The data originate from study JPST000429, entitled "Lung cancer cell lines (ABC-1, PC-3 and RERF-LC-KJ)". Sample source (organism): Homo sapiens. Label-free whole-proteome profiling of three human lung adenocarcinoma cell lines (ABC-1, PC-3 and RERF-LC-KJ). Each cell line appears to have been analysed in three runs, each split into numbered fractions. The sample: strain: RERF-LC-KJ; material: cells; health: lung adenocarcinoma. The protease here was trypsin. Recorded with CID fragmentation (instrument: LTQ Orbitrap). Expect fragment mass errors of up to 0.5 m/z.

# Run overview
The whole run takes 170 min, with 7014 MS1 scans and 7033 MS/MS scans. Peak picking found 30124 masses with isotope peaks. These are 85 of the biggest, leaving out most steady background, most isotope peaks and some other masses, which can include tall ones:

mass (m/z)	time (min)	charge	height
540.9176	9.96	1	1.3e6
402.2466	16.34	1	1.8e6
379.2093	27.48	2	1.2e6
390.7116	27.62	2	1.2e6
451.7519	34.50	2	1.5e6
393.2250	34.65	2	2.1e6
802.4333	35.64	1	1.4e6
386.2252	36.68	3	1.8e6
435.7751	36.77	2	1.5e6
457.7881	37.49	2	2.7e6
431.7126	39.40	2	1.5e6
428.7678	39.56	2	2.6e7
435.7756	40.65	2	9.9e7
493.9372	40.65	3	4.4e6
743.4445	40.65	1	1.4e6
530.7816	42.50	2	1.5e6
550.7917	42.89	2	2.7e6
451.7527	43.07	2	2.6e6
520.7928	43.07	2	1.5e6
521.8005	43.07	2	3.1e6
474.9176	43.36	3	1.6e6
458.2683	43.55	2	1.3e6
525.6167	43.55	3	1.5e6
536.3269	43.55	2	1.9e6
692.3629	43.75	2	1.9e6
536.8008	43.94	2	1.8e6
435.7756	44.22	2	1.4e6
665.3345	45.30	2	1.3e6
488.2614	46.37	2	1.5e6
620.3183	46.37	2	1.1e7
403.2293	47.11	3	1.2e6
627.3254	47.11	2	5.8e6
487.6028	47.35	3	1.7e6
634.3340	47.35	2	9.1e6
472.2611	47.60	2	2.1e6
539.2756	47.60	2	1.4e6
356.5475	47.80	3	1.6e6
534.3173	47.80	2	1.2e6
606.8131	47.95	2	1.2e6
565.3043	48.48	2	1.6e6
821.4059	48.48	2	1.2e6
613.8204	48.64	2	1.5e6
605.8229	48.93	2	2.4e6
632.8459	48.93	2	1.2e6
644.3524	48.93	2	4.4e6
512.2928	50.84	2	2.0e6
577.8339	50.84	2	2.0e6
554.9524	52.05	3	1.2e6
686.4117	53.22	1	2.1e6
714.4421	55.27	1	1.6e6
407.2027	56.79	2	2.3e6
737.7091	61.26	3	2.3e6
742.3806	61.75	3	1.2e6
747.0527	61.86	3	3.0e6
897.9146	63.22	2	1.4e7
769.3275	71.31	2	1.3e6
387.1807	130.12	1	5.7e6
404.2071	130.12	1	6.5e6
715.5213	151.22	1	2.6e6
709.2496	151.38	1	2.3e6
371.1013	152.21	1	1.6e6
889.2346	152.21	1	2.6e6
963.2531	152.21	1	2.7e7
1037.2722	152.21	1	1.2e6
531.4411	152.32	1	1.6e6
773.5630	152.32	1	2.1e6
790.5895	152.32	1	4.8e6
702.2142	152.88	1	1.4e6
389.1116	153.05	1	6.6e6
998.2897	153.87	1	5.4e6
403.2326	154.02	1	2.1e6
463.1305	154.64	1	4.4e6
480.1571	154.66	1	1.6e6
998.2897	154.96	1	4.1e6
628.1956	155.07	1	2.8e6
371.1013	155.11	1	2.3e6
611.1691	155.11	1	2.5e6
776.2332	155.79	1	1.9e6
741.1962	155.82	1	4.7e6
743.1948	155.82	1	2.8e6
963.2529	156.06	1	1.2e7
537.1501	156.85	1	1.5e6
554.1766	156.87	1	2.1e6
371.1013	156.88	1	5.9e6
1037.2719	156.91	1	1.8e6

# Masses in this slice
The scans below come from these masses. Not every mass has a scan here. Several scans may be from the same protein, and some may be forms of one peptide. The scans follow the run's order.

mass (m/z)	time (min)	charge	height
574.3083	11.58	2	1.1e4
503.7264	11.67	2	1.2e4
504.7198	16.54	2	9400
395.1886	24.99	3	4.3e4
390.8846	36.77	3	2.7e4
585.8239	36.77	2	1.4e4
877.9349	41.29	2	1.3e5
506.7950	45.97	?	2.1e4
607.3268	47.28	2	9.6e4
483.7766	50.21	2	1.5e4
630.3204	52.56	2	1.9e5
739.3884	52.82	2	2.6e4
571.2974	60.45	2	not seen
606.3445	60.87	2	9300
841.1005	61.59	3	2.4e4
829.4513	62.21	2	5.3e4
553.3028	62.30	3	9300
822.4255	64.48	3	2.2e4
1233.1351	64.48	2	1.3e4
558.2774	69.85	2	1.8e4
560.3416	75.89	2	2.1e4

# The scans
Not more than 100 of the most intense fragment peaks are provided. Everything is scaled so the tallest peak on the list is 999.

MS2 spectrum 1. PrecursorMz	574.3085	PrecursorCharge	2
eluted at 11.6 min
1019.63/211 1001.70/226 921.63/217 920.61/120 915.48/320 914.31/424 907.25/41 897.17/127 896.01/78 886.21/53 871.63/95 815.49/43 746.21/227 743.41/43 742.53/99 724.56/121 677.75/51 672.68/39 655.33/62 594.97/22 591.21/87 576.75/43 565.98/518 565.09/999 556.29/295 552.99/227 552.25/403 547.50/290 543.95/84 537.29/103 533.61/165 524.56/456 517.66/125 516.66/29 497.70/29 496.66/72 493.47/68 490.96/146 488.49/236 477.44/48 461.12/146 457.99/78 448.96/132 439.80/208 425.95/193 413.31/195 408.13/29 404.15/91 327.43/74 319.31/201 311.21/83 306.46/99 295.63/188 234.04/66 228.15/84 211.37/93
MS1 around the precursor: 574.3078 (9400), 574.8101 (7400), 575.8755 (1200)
Fragment assignments: 234.04 (y2 +SK), 228.15 (b2 +AR), 425.95 (b4 +PT), 655.33 (b7 +GTA), 914.31 (b10 +STA), 408.13 (b4-H2O), 565.09 (precursor-H2O^2)
Candidates, best first: {"ARPTGTASTASK": "probable"}

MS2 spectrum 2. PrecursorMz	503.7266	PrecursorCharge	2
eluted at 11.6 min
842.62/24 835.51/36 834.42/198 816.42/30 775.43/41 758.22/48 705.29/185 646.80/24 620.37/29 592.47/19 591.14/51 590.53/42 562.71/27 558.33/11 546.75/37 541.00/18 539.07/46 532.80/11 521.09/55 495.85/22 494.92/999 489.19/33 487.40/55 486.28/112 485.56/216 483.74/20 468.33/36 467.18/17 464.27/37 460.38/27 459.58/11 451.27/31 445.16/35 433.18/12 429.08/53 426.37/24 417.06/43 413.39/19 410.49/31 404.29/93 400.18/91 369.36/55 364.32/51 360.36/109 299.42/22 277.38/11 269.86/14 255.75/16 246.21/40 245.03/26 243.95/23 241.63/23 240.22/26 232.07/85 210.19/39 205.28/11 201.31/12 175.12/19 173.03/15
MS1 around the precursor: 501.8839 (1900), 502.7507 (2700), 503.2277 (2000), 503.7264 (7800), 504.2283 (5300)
Fragment assignments: 232.07 (y2 +GR), 360.36 (y3 +Q), 489.19 (y4 +E), 705.29 (y6 +DT), 834.42 (y7 +E), 775.43 (b7), 816.42 (y7-H2O), 494.92 (precursor-H2O^2), 835.51 (y7 iso1)
Candidates, best first: {"ATEDTEQGR": "confident"}

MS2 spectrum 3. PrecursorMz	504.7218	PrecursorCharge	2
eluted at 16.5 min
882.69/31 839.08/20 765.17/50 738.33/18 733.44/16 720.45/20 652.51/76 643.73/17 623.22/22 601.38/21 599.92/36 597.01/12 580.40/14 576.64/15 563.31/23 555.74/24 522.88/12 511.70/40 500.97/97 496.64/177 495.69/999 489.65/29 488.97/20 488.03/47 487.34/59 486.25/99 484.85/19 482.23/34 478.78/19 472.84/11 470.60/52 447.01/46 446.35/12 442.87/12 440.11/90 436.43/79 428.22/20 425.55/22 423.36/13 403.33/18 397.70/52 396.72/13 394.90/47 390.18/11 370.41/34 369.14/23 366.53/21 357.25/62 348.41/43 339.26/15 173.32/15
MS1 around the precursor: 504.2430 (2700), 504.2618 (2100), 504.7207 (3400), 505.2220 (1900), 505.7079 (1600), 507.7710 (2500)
Fragment assignments: no assignments
Candidates, best first: not identified

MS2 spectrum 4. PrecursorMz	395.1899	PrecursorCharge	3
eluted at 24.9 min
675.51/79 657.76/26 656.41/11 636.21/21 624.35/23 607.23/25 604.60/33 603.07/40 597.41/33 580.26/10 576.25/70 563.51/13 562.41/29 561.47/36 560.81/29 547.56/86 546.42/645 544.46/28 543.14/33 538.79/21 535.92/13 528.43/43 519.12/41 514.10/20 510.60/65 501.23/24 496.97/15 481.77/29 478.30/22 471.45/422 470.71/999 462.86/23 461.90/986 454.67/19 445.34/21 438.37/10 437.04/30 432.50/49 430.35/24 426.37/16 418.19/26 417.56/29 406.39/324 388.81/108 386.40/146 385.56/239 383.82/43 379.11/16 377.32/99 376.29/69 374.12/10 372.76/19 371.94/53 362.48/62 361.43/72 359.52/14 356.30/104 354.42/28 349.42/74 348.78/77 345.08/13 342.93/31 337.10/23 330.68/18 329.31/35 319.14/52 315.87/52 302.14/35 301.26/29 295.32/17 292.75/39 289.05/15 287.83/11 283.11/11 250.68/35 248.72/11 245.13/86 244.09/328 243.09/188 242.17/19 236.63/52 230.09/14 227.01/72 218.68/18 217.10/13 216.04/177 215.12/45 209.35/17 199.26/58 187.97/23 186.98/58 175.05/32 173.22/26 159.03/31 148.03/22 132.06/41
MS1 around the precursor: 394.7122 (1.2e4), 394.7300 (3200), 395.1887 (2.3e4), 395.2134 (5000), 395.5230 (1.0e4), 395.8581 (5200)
Fragment assignments: 406.39 (y6^2), 470.71 (y7^2 +E), 244.09 (b2 +KD), 461.90 (y7-H2O^2), 216.04 (a2 or b4^2)
Candidates, best first: {"KDEGLYEC[+71.0371]R": "unlikely", "GRSDYDGIGSR via the M+1 peak": "unlikely"}
More than one peptide fits the precursor and some of the fragments.

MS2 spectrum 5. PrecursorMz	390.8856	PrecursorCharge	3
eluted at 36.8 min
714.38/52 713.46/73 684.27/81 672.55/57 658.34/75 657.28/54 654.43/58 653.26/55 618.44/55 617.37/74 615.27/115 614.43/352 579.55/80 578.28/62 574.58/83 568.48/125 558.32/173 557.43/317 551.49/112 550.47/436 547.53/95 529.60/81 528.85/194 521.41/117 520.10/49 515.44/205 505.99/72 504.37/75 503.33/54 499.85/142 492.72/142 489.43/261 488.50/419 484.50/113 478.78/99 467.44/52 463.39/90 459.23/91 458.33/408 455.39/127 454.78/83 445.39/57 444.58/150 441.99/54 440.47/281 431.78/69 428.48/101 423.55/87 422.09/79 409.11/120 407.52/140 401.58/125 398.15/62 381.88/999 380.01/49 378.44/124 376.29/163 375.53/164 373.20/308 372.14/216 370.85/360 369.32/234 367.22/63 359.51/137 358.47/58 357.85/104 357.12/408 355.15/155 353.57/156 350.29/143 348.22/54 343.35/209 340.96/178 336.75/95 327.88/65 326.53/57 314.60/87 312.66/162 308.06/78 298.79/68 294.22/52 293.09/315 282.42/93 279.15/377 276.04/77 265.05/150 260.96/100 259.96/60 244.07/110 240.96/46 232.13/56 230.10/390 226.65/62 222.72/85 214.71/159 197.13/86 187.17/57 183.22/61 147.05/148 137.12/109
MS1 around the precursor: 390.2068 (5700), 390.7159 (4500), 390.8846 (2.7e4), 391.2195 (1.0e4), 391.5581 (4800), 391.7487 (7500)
Fragment assignments: 147.05 (y1 +K), 276.04 (y2 +E), 373.20 (y3 +P), 614.43 (y5 +QL), 357.12 (b3 +KEV), 557.43 (b5 +EA), 279.15 (b5^2), 230.10 (a2), 343.35 (y6^2 or b6^2), 615.27 (y5 iso1)
Candidates, best first: {"KEVEAQLPEK": "probable"}

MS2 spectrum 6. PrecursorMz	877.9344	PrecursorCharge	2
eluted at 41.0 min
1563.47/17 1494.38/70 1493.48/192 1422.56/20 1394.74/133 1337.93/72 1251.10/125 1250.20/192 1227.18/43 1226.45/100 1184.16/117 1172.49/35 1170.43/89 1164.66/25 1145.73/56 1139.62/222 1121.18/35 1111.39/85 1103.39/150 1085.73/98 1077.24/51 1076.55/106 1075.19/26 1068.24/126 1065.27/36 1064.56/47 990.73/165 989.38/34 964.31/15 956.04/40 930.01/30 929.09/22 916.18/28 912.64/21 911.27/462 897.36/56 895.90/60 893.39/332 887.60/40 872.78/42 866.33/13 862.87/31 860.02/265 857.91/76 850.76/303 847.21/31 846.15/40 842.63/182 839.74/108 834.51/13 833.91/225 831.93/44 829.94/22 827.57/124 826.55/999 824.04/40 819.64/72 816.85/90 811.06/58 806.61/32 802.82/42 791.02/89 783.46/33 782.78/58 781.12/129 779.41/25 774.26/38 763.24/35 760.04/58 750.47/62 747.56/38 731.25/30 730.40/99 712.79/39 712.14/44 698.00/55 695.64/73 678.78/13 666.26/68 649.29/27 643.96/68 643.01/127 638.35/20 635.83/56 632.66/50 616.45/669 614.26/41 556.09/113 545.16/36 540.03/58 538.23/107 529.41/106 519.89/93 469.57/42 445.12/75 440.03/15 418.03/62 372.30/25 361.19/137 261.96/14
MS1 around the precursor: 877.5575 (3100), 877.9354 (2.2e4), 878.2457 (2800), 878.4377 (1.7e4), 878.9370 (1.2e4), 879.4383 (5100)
Fragment assignments: 529.41 (y5), 616.45 (y6 +S), 826.55 (y8 +PI), 1076.55 (y10 +SY), 791.02 (y16^2), 1139.62 (b12), 1226.45 (b13 +S), 1145.73 (y11-H2O), 911.27 (b10-H2O), 361.19 (b4 or y3), 1394.74 (y14 or b15), 827.57 (y8 iso1)
Candidates, best first: {"SSSVGSSSSYPISPAVSR": "confident"}

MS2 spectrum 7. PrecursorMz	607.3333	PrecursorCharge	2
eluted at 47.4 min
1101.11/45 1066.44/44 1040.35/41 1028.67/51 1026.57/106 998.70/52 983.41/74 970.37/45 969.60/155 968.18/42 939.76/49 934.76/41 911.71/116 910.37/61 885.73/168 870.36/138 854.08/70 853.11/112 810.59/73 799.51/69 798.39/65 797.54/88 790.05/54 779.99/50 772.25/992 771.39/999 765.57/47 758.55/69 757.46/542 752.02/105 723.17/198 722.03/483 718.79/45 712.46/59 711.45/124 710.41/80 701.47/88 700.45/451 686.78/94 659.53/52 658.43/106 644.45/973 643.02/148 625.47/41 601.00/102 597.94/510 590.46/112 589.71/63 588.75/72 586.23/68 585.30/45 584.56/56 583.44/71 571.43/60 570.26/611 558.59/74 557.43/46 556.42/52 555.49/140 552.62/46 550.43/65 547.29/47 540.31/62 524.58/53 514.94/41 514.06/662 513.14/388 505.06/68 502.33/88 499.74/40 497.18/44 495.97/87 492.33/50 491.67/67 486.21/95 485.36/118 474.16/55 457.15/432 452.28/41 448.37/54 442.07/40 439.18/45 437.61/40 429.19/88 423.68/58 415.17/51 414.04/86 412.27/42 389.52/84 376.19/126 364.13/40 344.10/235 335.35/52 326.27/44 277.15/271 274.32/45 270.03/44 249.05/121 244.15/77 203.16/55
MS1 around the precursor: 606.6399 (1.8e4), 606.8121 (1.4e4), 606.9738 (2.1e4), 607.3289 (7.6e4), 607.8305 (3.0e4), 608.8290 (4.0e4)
Fragment assignments: 644.45 (y6), 429.19 (y8^2 +RG), 514.06 (y10^2 +GL), 244.15 (b2 +WG), 513.14 (b4 +LR), 570.26 (b5 +G), 853.11 (b8 +GPE), 344.10 (y3-NH3), 485.36 (a4), 597.94 (precursor-H2O^2), 571.43 (b5 iso1), 854.08 (b8 iso1)
Candidates, best first: {"WGLRGGPESVR": "possible", "TELILPEQDR": "unlikely"}
More than one peptide fits the precursor and some of the fragments.

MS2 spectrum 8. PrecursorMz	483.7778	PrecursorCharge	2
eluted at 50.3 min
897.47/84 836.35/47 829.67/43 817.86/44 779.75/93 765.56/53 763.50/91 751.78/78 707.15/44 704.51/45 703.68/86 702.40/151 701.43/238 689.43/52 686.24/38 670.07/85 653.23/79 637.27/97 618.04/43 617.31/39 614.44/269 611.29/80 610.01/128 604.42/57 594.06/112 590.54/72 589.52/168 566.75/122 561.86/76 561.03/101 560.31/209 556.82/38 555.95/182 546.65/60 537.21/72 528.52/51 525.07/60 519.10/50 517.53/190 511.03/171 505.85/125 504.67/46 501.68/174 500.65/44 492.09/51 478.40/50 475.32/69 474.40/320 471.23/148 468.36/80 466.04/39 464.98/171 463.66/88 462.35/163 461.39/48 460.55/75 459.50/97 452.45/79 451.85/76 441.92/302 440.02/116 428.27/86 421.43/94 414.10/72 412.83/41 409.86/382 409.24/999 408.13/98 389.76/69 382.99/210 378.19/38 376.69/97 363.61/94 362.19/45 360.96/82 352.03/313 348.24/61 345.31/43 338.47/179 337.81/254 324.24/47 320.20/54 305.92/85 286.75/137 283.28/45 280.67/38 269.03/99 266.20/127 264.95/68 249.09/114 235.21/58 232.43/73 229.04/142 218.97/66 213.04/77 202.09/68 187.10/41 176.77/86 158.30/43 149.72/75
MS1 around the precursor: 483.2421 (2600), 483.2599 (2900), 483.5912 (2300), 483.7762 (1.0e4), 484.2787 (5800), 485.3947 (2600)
Fragment assignments: 378.19 (y3 +IDM), 604.42 (y5 +LL), 701.43 (y6 +P), 829.67 (y7 +K), 266.20 (b2 +HK), 589.52 (b5 +PLL), 352.03 (b6^2 +I), 409.24 (b7^2 +D), 249.09 (b2-NH3), 345.31 (b3-H2O), 474.40 (precursor-H2O^2), 590.54 (b5 iso1)
Candidates, best first: {"HKPLLIDM": "probable"}

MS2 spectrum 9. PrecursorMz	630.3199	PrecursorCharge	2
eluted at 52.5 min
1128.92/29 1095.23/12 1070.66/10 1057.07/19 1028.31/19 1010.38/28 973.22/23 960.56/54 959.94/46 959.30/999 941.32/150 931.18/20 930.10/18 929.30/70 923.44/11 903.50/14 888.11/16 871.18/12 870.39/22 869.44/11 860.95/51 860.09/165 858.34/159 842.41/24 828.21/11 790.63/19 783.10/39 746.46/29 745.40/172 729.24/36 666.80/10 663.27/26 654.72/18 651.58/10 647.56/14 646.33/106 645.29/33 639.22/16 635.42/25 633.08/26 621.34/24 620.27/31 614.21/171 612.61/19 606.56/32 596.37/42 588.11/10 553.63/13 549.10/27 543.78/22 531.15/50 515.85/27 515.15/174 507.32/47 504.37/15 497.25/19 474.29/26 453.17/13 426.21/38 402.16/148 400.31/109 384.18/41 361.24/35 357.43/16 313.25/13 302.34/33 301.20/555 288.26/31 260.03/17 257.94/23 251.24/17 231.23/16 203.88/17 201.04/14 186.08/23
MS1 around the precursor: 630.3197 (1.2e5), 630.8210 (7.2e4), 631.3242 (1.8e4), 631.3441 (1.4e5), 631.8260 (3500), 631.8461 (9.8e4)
Fragment assignments: 301.20 (y3 +PGK), 400.31 (y4 +V), 531.15 (y5 +M), 646.33 (y6 +D), 745.40 (y7 +V), 858.34 (y8 +I), 929.30 (y9 +A), 402.16 (b5), 515.15 (b6 +I), 614.21 (b7 +V), 729.24 (b8 +D), 860.09 (b9 +M), 959.30 (b10 +V), 186.08 (y2-H2O), 384.18 (b5-H2O), 596.37 (b7-H2O), 842.41 (b9-H2O), 941.32 (b10-H2O), 746.46 (y7 iso1), 860.95 (b9 iso1)
Candidates, best first: {"SGDAAIVDMVPGK": "probable"}

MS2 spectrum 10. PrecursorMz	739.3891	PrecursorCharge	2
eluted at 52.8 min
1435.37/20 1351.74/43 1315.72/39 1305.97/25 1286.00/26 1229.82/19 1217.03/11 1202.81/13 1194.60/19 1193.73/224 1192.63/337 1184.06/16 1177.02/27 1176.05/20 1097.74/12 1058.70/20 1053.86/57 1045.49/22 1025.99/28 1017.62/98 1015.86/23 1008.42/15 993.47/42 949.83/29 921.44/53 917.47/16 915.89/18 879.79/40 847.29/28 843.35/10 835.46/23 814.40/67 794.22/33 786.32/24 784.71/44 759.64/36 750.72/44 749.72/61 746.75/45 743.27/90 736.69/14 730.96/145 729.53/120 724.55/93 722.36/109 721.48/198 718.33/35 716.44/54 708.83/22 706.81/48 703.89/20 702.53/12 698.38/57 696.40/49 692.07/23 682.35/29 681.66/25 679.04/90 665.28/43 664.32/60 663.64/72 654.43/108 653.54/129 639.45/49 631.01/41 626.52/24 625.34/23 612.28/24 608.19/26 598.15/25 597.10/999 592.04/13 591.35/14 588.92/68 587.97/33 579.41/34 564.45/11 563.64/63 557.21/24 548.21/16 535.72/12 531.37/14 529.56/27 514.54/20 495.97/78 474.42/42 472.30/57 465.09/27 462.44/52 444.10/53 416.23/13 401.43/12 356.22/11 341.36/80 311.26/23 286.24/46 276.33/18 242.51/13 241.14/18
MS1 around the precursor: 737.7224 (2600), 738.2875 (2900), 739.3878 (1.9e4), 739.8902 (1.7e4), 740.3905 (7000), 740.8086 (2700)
Fragment assignments: 462.44 (y3 +WTR), 664.32 (y5 +TT), 721.48 (y6 +G), 921.44 (y8 +SL), 1192.63 (y11 +PSS), 597.10 (y11^2), 653.54 (y12^2 +I), 286.24 (b3 +TAI), 557.21 (b6 +PSS), 814.40 (b9 +SLG), 729.53 (a8), 722.36 (y6 iso1), 1193.73 (y11 iso1)
Candidates, best first: {"TAIPSSSLGTTWTR": "confident"}

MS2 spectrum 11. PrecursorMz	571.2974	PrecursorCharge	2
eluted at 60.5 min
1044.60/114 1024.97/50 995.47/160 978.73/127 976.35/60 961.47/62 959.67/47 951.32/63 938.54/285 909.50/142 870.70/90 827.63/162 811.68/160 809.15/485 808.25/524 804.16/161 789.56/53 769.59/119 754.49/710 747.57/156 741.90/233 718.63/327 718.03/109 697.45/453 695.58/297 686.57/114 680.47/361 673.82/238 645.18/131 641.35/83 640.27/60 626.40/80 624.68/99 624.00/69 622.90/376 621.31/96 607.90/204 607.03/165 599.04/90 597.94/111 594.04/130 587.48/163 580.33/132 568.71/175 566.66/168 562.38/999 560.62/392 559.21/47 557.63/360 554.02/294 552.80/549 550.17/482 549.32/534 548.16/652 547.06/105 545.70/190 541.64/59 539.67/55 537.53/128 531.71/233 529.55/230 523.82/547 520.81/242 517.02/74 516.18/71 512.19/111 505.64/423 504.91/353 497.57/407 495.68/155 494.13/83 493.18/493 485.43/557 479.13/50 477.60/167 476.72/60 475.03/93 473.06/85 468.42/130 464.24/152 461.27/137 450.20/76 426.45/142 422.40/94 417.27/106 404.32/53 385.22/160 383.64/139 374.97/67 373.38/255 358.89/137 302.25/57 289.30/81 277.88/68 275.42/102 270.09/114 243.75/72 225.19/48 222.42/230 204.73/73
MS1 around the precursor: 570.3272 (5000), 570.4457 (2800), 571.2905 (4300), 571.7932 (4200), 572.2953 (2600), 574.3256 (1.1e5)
Fragment assignments: no assignments
Candidates, best first: no reliable match

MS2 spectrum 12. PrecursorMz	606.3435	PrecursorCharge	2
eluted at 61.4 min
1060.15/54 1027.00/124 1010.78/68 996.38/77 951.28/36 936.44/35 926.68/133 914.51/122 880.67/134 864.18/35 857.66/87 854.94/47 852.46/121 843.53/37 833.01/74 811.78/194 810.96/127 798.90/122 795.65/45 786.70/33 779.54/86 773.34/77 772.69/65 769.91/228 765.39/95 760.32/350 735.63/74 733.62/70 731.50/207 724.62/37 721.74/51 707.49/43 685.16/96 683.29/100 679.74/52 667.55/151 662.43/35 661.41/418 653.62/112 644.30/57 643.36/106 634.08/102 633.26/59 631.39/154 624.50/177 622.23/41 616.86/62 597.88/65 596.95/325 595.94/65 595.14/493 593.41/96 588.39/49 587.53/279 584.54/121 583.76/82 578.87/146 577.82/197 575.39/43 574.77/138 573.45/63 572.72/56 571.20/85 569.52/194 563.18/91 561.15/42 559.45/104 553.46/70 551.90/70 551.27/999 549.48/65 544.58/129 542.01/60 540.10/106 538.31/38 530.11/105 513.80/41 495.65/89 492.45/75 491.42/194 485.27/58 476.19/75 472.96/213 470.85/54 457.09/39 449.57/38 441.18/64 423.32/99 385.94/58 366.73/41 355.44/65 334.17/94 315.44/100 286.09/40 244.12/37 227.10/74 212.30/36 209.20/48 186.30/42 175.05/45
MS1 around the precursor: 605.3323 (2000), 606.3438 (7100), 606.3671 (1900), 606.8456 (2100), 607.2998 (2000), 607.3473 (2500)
Fragment assignments: no assignments
Candidates, best first: no reliable match

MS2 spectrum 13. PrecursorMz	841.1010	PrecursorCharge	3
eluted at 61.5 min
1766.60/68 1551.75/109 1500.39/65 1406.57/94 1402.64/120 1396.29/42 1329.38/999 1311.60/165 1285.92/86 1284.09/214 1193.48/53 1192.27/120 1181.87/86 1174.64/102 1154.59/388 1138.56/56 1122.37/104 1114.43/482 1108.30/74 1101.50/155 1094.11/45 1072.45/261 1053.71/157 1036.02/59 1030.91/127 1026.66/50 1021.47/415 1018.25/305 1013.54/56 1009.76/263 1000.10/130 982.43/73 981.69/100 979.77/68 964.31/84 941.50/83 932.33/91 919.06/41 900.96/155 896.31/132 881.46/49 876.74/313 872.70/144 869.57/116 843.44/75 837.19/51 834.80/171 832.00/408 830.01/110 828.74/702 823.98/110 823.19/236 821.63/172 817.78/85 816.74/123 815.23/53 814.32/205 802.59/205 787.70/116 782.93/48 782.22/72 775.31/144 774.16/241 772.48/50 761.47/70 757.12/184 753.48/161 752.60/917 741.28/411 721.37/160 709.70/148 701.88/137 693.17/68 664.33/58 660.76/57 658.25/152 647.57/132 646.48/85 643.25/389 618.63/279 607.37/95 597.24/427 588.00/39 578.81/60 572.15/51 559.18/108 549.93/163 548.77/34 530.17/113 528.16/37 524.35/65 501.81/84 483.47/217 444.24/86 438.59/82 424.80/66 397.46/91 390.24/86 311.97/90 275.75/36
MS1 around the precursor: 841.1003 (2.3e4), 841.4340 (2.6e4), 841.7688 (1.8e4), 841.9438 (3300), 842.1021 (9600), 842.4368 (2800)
Fragment assignments: 275.75 (y2 +TR), 664.33 (y5 +TTW), 721.37 (y6 +G), 1192.27 (y11), 1402.64 (y13 +PI), 701.88 (y13^2), 752.60 (y14^2 +T), 896.31 (y17^2 +TSV), 981.69 (y19^2 +TA), 559.18 (b6), 832.00 (b9 +TAT), 919.06 (b10 +S), 1018.25 (b11 +V), 1329.38 (b14 +TPI), 757.12 (b16^2 +PS), 900.96 (b19^2 +SSL), 979.77 (b21^2 +GT), 1122.37 (y22-H2O^2), 814.32 (b9-H2O), 1114.43 (b23-H2O^2), 1021.47 (b22-H2O^2 or y20-H2O^2), 1030.91 (y20^2 or b22^2), 815.23 (b9-H2O iso1)
Candidates, best first: {"STATTPTATSVTPIPSSSLGTTWTR": "confident"}

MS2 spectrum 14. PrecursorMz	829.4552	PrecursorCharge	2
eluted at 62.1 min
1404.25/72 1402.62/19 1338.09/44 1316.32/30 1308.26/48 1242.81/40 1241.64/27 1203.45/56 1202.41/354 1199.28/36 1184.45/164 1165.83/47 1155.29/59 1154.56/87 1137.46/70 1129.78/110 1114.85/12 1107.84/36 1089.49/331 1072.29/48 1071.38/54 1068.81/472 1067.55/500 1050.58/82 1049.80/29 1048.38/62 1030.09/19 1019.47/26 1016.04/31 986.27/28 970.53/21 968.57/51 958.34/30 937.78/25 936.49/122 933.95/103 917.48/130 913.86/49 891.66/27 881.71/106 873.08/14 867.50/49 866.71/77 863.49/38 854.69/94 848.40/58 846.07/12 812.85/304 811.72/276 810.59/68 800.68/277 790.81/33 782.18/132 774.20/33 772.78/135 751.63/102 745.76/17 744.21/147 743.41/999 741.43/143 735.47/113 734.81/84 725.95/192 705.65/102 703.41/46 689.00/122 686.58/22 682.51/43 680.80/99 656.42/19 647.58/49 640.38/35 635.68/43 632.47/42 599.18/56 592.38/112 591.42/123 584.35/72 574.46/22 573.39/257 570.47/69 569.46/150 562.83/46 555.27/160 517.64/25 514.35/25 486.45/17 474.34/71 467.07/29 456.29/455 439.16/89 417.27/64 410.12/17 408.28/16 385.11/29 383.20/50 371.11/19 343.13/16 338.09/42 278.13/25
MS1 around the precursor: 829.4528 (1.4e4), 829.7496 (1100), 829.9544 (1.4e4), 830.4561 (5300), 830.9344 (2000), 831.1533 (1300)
Fragment assignments: 456.29 (y4), 569.46 (y5 +L), 640.38 (y6 +A), 741.43 (y7 +T), 812.85 (y8 +A), 970.53 (y10 +GT), 1067.55 (y11 +P), 1154.56 (y12 +S), 1241.64 (y13 +S), 743.41 (y15^2 +PF), 417.27 (b4), 591.42 (b6 +SS), 917.48 (b10), 1089.49 (b12 +TA), 1202.41 (b13 +L), 439.16 (y4-NH3), 1050.58 (y11-NH3), 573.39 (b6-H2O), 1071.38 (b12-H2O), 1184.45 (b13-H2O), 570.47 (y5 iso1), 574.46 (b6-H2O iso1), 1203.45 (b13 iso1)
Candidates, best first: {"ATPFSSPGTATALPALR": "confident"}

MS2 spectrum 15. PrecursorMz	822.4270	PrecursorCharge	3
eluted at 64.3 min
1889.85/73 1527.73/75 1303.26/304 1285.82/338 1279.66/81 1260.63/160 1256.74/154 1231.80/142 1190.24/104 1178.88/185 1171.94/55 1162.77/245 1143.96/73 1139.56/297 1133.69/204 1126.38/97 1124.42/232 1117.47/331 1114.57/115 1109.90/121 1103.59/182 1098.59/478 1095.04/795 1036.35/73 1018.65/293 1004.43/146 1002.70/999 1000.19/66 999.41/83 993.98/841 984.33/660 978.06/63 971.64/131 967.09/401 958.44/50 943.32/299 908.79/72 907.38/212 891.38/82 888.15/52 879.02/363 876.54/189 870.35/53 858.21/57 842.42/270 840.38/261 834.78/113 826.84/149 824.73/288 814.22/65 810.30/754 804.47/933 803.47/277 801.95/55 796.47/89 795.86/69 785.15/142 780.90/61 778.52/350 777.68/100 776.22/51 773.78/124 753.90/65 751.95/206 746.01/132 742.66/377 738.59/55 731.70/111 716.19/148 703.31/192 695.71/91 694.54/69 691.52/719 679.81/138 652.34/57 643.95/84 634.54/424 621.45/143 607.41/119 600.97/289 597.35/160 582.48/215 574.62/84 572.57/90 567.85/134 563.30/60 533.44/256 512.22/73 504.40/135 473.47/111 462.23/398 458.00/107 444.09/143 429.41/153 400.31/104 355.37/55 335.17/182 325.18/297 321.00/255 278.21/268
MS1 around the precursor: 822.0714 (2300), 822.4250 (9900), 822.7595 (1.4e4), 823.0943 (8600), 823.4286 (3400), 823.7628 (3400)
Fragment assignments: 634.54 (y5), 691.52 (y6 +G), 804.47 (y7 +L), 891.38 (y8 +S), 1162.77 (y11 +PSS), 773.78 (y15^2), 1103.59 (y22^2), 1139.56 (y23^2 +A), 1018.65 (b11), 652.34 (b14^2 +TAI), 888.15 (b19^2), 967.09 (b21^2 +GT), 879.02 (b19-H2O^2), 462.23 (y3 or b5), 533.44 (y4 or y10^2), 1002.70 (y20^2 or b22^2)
Candidates, best first: {"STATTPTATSVTAIPSSSLGTAWTR": "confident"}

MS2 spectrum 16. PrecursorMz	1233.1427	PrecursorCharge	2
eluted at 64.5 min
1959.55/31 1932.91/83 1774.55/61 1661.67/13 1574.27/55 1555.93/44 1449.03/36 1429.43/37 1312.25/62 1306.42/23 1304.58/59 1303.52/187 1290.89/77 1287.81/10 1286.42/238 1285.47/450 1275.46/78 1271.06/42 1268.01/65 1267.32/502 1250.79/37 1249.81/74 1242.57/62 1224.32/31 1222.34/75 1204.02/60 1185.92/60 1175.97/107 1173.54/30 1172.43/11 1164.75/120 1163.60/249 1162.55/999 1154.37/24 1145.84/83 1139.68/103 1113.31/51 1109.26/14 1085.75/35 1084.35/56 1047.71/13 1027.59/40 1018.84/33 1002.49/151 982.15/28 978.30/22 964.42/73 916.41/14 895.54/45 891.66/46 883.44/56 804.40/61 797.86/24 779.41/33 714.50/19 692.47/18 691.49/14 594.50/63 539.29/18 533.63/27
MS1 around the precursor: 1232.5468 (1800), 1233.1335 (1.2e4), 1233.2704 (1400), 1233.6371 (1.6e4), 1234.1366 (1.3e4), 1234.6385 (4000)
Fragment assignments: 978.30 (y9), 1162.55 (y11 +PS), 1002.49 (y20^2), 1303.52 (b14), 1661.67 (b18), 1932.91 (b21 +LGT), 1172.43 (b13-H2O), 1285.47 (b14-H2O), 1163.60 (y11 iso1), 1286.42 (b14-H2O iso1), 1304.58 (b14 iso1)
Candidates, best first: {"STATTPTATSVTAIPSSSLGTAWTR": "probable"}

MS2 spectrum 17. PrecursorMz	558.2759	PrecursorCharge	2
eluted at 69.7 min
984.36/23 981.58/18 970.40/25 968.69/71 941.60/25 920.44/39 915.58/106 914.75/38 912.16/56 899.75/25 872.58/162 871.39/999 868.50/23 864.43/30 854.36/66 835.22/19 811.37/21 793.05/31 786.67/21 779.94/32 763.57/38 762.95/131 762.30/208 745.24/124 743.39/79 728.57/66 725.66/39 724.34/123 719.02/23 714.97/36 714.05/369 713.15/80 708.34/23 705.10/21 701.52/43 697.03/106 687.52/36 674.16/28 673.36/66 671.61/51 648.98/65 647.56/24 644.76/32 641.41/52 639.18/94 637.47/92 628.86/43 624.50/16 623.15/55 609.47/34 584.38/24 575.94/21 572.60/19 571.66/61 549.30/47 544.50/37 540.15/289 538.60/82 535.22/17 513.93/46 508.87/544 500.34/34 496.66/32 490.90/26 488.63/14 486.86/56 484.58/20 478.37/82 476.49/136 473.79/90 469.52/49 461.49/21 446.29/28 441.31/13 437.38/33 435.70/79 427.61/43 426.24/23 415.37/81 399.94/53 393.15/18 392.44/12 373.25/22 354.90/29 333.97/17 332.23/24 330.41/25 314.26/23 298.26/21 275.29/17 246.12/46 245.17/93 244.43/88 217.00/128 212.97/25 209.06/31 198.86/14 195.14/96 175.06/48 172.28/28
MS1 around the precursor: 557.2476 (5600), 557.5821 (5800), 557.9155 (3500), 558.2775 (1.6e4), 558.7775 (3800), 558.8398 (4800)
Fragment assignments: 175.06 (y1 +R), 713.15 (y5), 871.39 (y7 +SA), 984.36 (y8 +I), 245.17 (b2 +MI), 540.15 (b5 +SAH), 714.05 (b6 +C[+71.0371]), 217.00 (a2), 714.97 (b6 iso1), 872.58 (y7 iso1)
Candidates, best first: {"MISAHC[+71.0371]NLR": "likely"}

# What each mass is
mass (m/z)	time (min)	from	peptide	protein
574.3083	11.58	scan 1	ARPTGTASTASK	MUC5B
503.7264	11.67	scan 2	ATEDTEQGR	AHNAK2
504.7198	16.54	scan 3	no label	-
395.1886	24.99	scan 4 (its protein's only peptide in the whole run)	KDEGLYEC[+71.0371]R (only a guess)	VSTM2A, if the peptide is right (rests on one peptide)
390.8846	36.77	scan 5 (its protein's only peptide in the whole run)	KEVEAQLPEK	SMARCA4 (rests on one peptide)
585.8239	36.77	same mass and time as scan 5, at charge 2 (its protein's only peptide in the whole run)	KEVEAQLPEK	SMARCA4 (rests on one peptide)
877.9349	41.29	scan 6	SSSVGSSSSYPISPAVSR	PLEC
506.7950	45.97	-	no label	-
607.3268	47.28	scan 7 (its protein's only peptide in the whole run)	WGLRGGPESVR (only a guess)	LINC00472, if the peptide is right (rests on one peptide)
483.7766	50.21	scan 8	HKPLLIDM	PLEC
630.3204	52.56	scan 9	SGDAAIVDMVPGK	EEF1A1 (or a close relative)
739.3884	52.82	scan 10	TAIPSSSLGTTWTR	MUC5B
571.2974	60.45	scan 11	no label	-
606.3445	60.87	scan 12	no label	-
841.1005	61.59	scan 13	STATTPTATSVTPIPSSSLGTTWTR	MUC5B
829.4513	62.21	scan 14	ATPFSSPGTATALPALR	MUC5B
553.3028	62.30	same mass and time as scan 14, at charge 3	ATPFSSPGTATALPALR	MUC5B
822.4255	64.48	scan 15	STATTPTATSVTAIPSSSLGTAWTR	MUC5B
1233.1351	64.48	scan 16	STATTPTATSVTAIPSSSLGTAWTR	MUC5B
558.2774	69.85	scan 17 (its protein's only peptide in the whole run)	MISAHC[+71.0371]NLR (uncertain)	TEX11 (or a close relative), if the peptide is right (rests on one peptide)
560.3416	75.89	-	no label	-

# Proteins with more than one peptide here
- Scans 1, 10, 13, 14, 15 and 16: 5 peptides of Mucin-5B (MUC5B, Q9HC84). These scans cover residues 1727-1738, 1970-1994, 2510-2526, 2538-2551 and 3227-3251 of its 5762 residues.
- Scans 6 and 8: 2 peptides of Plectin (PLEC, Q15149). These scans cover residues 337-344 and 4384-4401 of its 4684 residues.